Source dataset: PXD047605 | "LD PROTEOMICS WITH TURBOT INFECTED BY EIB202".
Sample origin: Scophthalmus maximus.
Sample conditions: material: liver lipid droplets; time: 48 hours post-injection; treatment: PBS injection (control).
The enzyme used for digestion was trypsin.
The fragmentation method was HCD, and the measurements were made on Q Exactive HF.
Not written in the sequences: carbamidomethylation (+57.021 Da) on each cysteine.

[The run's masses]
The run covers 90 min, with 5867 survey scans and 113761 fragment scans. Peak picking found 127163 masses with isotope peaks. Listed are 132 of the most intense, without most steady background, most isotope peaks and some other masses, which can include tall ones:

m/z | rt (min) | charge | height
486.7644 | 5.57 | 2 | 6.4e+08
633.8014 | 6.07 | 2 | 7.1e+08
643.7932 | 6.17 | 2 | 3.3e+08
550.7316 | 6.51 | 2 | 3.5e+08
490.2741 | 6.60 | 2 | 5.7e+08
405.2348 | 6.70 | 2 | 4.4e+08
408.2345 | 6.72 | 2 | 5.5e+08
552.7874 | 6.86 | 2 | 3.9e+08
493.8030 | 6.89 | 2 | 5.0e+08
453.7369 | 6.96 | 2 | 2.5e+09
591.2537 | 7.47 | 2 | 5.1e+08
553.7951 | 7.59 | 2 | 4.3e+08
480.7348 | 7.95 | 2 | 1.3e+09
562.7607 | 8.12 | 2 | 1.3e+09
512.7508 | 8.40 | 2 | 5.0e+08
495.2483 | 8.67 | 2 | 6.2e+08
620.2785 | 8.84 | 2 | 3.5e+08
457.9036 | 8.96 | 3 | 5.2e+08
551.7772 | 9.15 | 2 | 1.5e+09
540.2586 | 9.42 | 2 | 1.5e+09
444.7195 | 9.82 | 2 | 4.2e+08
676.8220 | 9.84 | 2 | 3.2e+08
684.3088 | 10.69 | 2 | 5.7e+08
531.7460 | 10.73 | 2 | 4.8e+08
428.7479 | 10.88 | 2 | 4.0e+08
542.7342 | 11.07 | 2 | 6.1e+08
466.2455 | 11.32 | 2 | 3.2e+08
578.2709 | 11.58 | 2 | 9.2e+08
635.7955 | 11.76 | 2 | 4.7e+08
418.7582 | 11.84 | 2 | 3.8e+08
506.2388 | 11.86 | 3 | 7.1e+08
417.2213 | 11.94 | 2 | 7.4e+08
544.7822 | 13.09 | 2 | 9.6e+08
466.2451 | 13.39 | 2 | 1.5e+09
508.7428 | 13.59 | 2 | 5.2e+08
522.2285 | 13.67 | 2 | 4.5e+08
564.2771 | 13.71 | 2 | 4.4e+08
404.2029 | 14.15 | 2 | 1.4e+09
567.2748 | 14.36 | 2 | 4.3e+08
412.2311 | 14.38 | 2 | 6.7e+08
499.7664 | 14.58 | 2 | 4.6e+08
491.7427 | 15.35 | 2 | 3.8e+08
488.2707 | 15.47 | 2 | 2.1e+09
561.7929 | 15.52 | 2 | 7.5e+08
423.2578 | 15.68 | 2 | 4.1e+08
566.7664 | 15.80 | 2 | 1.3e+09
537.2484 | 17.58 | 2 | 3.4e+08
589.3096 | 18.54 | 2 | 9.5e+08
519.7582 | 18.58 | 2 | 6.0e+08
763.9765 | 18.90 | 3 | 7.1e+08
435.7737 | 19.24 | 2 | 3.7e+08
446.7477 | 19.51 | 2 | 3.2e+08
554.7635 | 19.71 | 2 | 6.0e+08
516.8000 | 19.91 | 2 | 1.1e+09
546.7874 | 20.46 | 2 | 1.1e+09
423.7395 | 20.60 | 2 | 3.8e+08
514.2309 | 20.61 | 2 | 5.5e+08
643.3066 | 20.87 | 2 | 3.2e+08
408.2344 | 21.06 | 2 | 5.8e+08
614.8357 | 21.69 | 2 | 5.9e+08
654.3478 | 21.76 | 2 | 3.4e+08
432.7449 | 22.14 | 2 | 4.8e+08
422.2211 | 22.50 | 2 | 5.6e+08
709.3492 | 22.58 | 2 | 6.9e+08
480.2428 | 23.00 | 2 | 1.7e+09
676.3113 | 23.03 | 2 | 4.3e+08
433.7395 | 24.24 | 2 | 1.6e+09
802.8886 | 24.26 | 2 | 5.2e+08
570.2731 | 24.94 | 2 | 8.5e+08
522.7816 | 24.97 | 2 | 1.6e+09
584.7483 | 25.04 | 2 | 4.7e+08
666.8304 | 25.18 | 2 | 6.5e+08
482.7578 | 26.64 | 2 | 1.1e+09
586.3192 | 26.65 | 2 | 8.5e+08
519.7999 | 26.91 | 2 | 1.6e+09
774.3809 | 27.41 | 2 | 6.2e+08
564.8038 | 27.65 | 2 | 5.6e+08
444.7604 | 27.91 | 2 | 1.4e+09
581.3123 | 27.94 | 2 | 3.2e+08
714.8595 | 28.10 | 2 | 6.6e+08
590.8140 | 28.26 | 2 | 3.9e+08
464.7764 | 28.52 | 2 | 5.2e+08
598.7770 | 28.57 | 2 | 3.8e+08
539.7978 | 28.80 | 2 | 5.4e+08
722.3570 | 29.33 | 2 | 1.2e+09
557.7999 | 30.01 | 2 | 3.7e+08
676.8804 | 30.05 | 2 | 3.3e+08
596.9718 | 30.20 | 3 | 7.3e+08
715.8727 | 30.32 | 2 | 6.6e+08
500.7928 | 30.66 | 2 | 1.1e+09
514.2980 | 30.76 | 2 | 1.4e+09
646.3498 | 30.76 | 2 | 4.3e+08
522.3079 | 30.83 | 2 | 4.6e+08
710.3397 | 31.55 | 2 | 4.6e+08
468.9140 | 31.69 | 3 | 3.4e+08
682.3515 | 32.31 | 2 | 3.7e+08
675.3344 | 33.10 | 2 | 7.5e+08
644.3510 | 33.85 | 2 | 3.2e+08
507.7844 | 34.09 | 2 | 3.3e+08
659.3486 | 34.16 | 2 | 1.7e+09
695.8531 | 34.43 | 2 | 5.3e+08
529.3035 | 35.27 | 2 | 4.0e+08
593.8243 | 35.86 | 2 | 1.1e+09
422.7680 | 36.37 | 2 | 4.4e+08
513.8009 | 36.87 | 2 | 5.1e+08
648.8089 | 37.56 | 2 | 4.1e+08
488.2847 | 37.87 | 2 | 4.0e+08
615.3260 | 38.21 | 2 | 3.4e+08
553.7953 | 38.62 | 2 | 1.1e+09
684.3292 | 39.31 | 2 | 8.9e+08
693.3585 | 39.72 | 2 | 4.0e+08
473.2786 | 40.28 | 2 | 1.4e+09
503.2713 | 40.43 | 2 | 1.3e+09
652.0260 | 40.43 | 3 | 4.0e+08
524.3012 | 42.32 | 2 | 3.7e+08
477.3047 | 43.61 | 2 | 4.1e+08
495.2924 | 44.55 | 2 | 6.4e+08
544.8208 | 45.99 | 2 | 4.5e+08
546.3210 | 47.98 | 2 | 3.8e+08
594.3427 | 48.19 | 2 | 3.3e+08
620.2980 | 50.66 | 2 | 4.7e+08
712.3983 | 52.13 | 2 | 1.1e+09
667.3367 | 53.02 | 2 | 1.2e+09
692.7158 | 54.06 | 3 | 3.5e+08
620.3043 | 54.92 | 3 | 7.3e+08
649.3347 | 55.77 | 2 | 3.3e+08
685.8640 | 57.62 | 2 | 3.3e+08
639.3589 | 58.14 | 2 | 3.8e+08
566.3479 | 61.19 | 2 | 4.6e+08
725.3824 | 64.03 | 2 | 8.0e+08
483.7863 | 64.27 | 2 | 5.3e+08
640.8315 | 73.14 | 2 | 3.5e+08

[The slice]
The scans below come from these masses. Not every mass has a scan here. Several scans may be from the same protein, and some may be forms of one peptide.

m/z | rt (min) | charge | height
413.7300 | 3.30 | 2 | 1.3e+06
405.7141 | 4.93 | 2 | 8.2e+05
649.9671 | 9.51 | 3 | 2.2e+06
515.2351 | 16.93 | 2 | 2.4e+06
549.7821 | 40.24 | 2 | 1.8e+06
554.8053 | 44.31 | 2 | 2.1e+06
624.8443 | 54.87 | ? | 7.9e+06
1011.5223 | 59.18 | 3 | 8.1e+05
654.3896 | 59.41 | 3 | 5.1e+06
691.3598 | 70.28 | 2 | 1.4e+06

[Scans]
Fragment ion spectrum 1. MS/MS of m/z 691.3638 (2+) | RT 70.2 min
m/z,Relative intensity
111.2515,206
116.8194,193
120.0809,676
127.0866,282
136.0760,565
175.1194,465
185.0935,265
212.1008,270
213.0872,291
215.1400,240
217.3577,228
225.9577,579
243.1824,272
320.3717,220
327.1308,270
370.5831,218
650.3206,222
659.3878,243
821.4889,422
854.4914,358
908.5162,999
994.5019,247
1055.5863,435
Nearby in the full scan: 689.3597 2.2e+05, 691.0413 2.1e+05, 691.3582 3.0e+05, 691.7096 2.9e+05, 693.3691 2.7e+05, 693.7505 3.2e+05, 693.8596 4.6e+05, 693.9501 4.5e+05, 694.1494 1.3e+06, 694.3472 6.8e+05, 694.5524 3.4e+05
Peaks accounted for: 908.5162 y8; 120.0809 imm(F); 136.0760 imm(Y); 175.1194 y1; 1055.5863 y9; 821.4889 y7; 213.0872 b2; 327.1308 b3; 185.0935 a2
Ranking:
- DPNFSSVLYALR, 90%
From: RNA helicase (A0A8D3DNA1)

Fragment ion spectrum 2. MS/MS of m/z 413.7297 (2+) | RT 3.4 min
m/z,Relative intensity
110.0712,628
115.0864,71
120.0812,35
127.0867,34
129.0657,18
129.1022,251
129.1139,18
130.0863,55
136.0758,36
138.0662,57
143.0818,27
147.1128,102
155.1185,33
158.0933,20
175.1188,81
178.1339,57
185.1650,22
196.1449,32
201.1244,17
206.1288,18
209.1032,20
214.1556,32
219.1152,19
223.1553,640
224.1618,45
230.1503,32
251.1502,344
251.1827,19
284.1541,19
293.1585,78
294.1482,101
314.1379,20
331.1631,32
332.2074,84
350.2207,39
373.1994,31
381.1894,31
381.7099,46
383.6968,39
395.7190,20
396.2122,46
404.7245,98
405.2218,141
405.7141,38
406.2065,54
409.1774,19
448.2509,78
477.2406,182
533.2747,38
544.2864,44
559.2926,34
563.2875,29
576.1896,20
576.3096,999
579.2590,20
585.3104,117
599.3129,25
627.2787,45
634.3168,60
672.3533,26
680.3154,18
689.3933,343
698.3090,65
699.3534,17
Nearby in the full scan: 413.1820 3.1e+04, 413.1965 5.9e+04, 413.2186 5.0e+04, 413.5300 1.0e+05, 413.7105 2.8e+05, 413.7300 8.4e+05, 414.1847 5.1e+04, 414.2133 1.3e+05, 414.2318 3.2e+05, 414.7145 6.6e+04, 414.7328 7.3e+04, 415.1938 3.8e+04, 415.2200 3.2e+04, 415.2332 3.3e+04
Peaks accounted for: 576.3096 y6; 223.1553 a2; 110.0712 imm(H); 251.1502 b2; 689.3933 y7; 477.2406 y5; 404.7245 p-H2O(2+); 332.2074 b3-H2O; 175.1188 y1; 406.2065 y4; 350.2207 b3; 158.0933 y1-NH3; 129.1139 imm(R); 129.0657 int. AG
Ranking:
- HIVAGSSR, 99%
From: RNA helicase (A0A8D3DNA1)

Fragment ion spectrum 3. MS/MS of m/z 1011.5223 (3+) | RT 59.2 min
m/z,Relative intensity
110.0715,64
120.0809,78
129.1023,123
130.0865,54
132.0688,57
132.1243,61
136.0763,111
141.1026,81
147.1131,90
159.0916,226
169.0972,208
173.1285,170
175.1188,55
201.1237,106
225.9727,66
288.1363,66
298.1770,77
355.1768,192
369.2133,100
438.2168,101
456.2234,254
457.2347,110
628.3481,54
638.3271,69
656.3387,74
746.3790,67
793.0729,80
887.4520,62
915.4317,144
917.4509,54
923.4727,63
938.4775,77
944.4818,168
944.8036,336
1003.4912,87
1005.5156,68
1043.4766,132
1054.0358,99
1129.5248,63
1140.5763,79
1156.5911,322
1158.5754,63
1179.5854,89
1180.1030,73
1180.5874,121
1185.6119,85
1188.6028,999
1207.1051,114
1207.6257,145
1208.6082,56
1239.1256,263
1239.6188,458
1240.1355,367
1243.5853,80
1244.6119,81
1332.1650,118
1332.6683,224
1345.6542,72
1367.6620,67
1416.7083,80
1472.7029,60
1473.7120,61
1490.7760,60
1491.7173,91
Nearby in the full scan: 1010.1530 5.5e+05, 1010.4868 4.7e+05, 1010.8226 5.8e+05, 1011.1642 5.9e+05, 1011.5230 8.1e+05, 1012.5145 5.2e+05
Peaks accounted for: 1188.6028 y22(2+); 1239.6188 y23(2+) 13C; 1239.1256 y23(2+); 456.2234 int. PAWT; 159.0916 imm(W); 1332.6683 y24(2+) 13C; 169.0972 int. PA; 355.1768 int. PAW; 173.1285 a2; 944.4818 y26(3+); 129.1023 y1-H2O; 1332.1650 y24(2+); 201.1237 b2; 369.2133 b4; 1054.0358 y19(2+); 147.1131 y1; 1179.5854 y22-H2O(2+); 141.1026 int. PA-CO; 1416.7083 y12-NH3; 298.1770 b3; 656.3387 b6; 638.3271 b6-H2O; 1005.5156 p-NH3(3+); 288.1363 int. WT; 923.4727 y8; 1473.7120 y13-NH3; 628.3481 a6; 130.0865 y1-NH3
Ranking:
- SLPAWTPTATSTIVDGQRPEGMSLM[+15.9949]QLK via the M+1 peak, 60%
- SLPAWTPTATSTIVDGQRPEGM[+15.9949]SLMQLK via the M+1 peak, 30%
From: RNA helicase (A0A8D3DNA1)

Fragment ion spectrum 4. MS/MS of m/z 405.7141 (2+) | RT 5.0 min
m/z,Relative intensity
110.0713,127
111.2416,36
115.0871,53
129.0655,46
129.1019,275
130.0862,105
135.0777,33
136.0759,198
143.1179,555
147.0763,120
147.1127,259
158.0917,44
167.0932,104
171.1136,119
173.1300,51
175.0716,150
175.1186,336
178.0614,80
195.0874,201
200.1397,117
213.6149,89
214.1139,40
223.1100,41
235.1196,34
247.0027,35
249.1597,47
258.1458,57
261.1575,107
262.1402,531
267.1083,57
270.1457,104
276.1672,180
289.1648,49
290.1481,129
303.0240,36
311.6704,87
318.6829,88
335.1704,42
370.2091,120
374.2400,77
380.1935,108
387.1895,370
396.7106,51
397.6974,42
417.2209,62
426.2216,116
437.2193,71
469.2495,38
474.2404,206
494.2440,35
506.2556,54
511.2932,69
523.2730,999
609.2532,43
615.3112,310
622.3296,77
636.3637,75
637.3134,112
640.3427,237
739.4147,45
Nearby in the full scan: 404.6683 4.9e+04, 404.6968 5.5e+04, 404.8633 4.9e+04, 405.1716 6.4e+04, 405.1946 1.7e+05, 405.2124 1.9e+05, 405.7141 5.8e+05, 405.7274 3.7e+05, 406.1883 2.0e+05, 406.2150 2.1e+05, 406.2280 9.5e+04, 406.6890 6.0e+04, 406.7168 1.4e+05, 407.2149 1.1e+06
Peaks accounted for: 523.2730 y4; 262.1402 y4(2+); 175.1186 y1; 175.0716 b2; 110.0713 imm(H); 147.0763 a2; 426.2216 y3; 270.1457 b3-H2O; 318.6829 y5(2+); 636.3637 y5; 506.2556 y4-NH3; 396.7106 p-H2O(2+); 289.1648 y2; 158.0917 y1-NH3
Ranking:
- SSLPHNR, 85%
From: RNA helicase (A0A8D3DNA1)

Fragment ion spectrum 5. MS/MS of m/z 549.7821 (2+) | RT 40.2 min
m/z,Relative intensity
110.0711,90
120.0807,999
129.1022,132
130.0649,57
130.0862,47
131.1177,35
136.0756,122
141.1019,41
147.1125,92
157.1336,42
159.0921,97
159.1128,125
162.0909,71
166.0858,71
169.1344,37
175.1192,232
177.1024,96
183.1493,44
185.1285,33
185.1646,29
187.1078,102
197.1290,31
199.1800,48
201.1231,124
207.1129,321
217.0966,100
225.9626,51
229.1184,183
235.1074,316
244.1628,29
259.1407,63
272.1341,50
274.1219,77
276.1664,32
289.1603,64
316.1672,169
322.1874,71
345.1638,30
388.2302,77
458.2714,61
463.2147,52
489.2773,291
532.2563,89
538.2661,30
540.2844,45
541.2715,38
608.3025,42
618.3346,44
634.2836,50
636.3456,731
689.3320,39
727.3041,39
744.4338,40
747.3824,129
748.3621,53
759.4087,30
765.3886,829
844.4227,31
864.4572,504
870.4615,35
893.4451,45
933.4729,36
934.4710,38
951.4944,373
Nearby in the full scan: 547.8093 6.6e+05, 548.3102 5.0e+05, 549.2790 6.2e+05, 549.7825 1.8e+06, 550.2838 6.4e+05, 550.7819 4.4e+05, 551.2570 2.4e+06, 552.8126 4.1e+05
Peaks accounted for: 120.0807 imm(F); 765.3886 y6; 636.3456 y5; 864.4572 y7; 951.4944 y8; 207.1129 a2; 235.1074 b2; 489.2773 y4; 175.1192 y1; 229.1184 int. VE; 316.1672 b3-H2O; 747.3824 y6-H2O; 159.1128 int. SV-CO; 201.1231 int. TV; 187.1078 int. SV; 217.0966 b2-H2O; 388.2302 y3; 289.1603 y2; 748.3621 y6-NH3; 463.2147 b4; 272.1341 y2-NH3; 618.3346 y5-H2O; 934.4710 y8-NH3; 541.2715 p-NH3(2+); 933.4729 y8-H2O
Ranking:
- FSVEFTVNR, 99%
From: RNA helicase (A0A8D3DNA1)

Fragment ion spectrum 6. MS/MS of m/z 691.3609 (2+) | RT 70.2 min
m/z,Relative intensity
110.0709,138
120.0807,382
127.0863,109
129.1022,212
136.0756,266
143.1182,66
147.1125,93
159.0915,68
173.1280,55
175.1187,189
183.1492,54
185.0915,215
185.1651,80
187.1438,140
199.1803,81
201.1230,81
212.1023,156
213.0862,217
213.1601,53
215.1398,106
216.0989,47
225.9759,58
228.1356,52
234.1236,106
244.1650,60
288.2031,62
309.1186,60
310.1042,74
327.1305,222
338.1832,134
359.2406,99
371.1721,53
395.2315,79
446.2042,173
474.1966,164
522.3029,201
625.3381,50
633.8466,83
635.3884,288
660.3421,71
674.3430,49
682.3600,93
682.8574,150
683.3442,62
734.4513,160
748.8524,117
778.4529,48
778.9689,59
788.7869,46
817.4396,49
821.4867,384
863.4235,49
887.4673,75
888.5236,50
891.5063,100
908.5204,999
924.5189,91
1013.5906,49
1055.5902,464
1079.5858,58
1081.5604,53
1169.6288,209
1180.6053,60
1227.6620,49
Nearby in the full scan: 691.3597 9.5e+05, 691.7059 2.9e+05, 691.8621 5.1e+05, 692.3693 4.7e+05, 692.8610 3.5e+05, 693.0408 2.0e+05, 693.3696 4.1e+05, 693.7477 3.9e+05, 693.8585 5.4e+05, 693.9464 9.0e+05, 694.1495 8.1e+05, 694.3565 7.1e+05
The same precursor as scan 1 and at about the same time. Recurring here: scan 1's b2, b3, y1, y7, y8 and y9.
Peaks accounted for: 908.5204 y8; 1055.5902 y9; 821.4867 y7; 120.0807 imm(F); 635.3884 y5; 136.0756 imm(Y); 327.1305 b3; 213.0862 b2; 185.0915 a2; 1169.6288 y10; 522.3029 y4; 175.1187 y1; 446.2042 a4; 474.1966 b4; 734.4513 y6; 212.1023 int. PN; 682.8574 p-H2O(2+) 13C; 359.2406 y3; 682.3600 p-H2O(2+); 633.8466 y11(2+); 185.1651 int. VL-CO; 310.1042 b3-NH3; 288.2031 y2; 309.1186 b3-H2O; 213.1601 int. VL; 625.3381 y11-NH3(2+)
Ranking:
- DPNFSSVLYALR, 99%
From: RNA helicase (A0A8D3DNA1)

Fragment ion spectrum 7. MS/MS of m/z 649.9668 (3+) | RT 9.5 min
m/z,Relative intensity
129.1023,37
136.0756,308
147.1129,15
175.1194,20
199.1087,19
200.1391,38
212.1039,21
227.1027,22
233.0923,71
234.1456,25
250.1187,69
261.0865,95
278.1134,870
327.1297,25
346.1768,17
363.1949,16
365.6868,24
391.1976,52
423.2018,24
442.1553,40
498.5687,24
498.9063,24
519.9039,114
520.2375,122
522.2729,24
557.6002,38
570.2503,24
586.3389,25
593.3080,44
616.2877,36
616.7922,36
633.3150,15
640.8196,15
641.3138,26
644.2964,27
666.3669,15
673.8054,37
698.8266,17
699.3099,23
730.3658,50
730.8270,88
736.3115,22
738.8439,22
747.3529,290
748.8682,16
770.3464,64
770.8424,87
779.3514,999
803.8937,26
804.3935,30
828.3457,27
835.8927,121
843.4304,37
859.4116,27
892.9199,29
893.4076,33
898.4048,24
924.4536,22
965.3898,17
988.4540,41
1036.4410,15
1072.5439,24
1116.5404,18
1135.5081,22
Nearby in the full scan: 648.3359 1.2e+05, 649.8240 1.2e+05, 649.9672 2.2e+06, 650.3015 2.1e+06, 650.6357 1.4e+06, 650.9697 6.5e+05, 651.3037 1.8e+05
Peaks accounted for: 779.3514 y13(2+); 278.1134 b2; 136.0756 imm(Y); 747.3529 y13-CH4SO(2+); 520.2375 y13(3+) 13C; 835.8927 y14(2+); 519.9039 y13(3+); 261.0865 b2-NH3; 730.8270 y12(2+); 770.8424 y13-NH3(2+); 250.1187 a2; 770.3464 y13-H2O(2+); 391.1976 b3; 730.3658 y6; 593.3080 y5; 988.4540 y8; 442.1553 int. PNDD; 557.6002 y14(3+); 673.8054 y11(2+); 616.7922 y10(2+) 13C; 616.2877 y10(2+); 804.3935 y14-CH4SO(2+) 13C; 892.9199 y15(2+); 828.3457 b14-NH3(2+); 859.4116 y7; 644.2964 p-NH3(3+); 803.8937 y14-CH4SO(2+); 327.1297 int. PND; 365.6868 y6(2+); 570.2503 int. PNDDK; 423.2018 y3; 522.2729 y4; 699.3099 b6-H2O; 924.4536 y8-CH4SO; 212.1039 y3(2+); 175.1194 y1; 1116.5404 y9; 698.8266 y12-CH4SO(2+); 666.3669 y6-CH4SO
Ranking:
- YNIPNDDKEEHAVM[+15.9949]TR, 99%
From: RNA helicase (A0A8D3DNA1)

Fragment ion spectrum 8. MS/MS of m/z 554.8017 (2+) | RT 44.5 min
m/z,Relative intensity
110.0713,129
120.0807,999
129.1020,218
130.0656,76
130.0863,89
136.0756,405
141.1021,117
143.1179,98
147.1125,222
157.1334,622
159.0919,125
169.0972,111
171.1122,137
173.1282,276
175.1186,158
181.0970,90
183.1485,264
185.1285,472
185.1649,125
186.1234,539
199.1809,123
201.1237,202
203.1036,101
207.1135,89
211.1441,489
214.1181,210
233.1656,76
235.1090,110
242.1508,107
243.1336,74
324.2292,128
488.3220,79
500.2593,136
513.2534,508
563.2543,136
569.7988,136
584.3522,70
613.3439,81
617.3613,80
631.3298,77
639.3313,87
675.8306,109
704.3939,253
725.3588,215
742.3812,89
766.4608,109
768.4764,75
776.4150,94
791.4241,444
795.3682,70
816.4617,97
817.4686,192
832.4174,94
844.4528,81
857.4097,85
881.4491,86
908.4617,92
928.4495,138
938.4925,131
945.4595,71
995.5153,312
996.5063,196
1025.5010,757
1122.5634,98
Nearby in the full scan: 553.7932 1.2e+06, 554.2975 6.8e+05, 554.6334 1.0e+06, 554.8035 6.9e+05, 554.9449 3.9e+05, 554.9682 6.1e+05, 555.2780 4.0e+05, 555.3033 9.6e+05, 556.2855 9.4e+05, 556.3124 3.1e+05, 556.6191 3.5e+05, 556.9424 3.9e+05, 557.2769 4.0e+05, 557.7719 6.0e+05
Peaks accounted for: 120.0807 imm(F); 791.4241 y7; 995.5153 y9; 704.3939 y6; 175.1186 y1; 171.1122 b2; 938.4925 y8; 143.1179 a2; 617.3613 y5; 488.3220 y4
Ranking:
- LGFSSELLSR, 99%
From: RNA helicase (A0A8D3DNA1)

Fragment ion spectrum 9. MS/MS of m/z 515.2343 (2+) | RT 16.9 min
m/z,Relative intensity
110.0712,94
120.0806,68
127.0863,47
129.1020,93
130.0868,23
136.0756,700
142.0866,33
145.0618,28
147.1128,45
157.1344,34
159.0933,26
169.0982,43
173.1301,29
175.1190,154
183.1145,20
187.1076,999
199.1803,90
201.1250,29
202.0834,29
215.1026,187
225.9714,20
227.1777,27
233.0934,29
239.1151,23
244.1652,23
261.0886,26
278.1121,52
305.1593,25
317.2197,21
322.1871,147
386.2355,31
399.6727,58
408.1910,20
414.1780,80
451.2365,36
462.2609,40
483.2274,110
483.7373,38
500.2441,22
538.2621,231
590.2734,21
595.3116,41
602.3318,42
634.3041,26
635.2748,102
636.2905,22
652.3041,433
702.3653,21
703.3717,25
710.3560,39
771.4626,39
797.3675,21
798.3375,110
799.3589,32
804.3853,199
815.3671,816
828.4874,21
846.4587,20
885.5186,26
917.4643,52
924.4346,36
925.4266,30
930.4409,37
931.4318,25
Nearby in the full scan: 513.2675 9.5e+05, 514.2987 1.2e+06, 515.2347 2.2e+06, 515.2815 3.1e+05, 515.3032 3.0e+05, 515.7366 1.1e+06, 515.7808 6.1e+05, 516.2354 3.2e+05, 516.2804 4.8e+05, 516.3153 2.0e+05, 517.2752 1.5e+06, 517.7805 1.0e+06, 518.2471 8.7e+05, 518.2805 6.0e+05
Peaks accounted for: 187.1076 a2; 815.3671 y6; 136.0756 imm(Y); 652.3041 y5; 538.2621 y4; 215.1026 b2; 175.1190 y1; 322.1871 y2; 798.3375 y6-NH3; 635.2748 y5-NH3; 120.0806 imm(F); 399.6727 y6-NH3(2+); 278.1121 int. YN; 202.0834 int. NS; 305.1593 y2-NH3; 408.1910 y6(2+)
Ranking:
- DVYNSEFR, 99%
From: RNA helicase (A0A8D3DNA1)

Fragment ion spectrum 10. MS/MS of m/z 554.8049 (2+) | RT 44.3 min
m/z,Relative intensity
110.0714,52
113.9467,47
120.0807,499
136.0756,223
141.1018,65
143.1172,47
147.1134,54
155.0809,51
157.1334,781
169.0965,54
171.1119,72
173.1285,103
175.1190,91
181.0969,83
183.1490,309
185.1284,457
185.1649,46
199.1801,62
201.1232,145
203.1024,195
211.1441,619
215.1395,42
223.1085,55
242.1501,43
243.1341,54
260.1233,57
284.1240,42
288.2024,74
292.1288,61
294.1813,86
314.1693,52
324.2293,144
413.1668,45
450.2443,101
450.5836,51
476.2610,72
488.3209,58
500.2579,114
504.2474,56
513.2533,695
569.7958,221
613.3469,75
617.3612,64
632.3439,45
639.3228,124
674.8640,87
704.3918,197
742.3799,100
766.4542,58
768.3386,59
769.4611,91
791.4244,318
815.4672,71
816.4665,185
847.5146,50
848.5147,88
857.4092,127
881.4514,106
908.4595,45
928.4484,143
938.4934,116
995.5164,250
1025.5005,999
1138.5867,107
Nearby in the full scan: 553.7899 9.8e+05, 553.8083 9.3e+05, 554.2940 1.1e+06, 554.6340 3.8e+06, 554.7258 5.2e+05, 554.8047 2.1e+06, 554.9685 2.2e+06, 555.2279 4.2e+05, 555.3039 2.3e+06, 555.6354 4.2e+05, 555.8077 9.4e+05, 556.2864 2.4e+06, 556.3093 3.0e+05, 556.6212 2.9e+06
Same precursor as scan 8 and at about the same time. Recurring here: that scan's b2, y1, y4, y5, y6, y7, y8 and y9.
Peaks accounted for: 120.0807 imm(F); 791.4244 y7; 995.5164 y9; 704.3918 y6; 938.4934 y8; 175.1190 y1; 171.1119 b2; 617.3612 y5; 488.3209 y4; 143.1172 a2
Ranking:
- LGFSSELLSR, 99%
From: RNA helicase (A0A8D3DNA1)

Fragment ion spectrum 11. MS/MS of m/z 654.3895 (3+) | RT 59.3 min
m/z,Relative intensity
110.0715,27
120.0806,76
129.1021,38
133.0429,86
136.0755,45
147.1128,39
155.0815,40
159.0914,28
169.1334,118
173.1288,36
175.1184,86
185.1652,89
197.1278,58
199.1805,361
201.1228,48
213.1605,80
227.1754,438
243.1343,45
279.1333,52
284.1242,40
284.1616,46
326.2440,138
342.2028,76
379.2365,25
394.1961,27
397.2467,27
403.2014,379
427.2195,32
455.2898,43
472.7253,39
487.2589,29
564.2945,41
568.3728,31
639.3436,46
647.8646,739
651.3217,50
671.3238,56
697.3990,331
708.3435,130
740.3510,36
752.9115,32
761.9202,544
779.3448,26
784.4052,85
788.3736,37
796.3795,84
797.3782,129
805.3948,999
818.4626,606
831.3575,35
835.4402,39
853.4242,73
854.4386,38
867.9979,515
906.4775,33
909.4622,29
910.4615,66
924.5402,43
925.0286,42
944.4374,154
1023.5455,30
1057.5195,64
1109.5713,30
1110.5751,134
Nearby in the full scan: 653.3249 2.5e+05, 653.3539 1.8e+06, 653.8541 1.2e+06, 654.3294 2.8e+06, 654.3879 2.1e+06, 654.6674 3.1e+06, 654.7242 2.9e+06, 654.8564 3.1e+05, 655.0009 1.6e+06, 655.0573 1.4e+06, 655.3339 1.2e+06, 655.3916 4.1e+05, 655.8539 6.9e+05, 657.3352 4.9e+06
Peaks accounted for: 647.8646 y12(2+); 818.4626 y15(2+); 761.9202 y14(2+); 867.9979 y16(2+); 227.1754 b2; 199.1805 a2; 697.3990 y13(2+); 326.2440 b3; 169.1334 int. VP-CO; 185.1652 int. LV-CO; 175.1184 y1; 213.1605 int. LV; 342.2028 int. VLE; 197.1278 int. VP; 284.1616 int. PSV; 243.1343 int. LE; 455.2898 int. LVLE; 924.5402 y17(2+); 155.0815 int. PG; 752.9115 y14-H2O(2+); 568.3728 b5; 397.2467 int. PSVL
Ranking:
- LLVLEVPGVAENRPSVLR, 90%
From: RNA helicase (A0A8D3DNA1)
Apparently also in the isolation window: LLEEEGICLVPGSGFGQR (3+), giving 651.3217 y6; 671.3238 b6; 708.3435 y7; 784.4052 b7; 805.3948 y8; 944.4374 b8; 1057.5195 b9

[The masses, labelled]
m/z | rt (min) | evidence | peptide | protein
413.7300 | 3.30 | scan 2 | HIVAGSSR | RNA helicase (A0A8D3DNA1)
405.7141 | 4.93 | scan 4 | SSLPHNR | RNA helicase (A0A8D3DNA1)
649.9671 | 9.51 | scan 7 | YNIPNDDKEEHAVM[+15.9949]TR | RNA helicase (A0A8D3DNA1)
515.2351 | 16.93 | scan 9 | DVYNSEFR | RNA helicase (A0A8D3DNA1)
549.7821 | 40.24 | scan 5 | FSVEFTVNR | RNA helicase (A0A8D3DNA1)
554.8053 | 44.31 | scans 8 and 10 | LGFSSELLSR | RNA helicase (A0A8D3DNA1)
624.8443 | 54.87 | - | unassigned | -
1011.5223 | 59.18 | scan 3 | SLPAWTPTATSTIVDGQRPEGMSLM[+15.9949]QLK via the M+1 peak (site uncertain) | RNA helicase (A0A8D3DNA1)
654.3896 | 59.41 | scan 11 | LLVLEVPGVAENRPSVLR | RNA helicase (A0A8D3DNA1)
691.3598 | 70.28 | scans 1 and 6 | DPNFSSVLYALR | RNA helicase (A0A8D3DNA1)

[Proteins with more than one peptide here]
- Scans 1, 2, 3, 4, 5, 6, 7, 8, 9, 10 and 11: 9 peptides of RNA helicase (A0A8D3DNA1). These scans cover residues 35-42, 50-61, 283-310, 333-339, 374-389, 396-413, 443-452, 459-467 and 525-532 of its 1234 residues.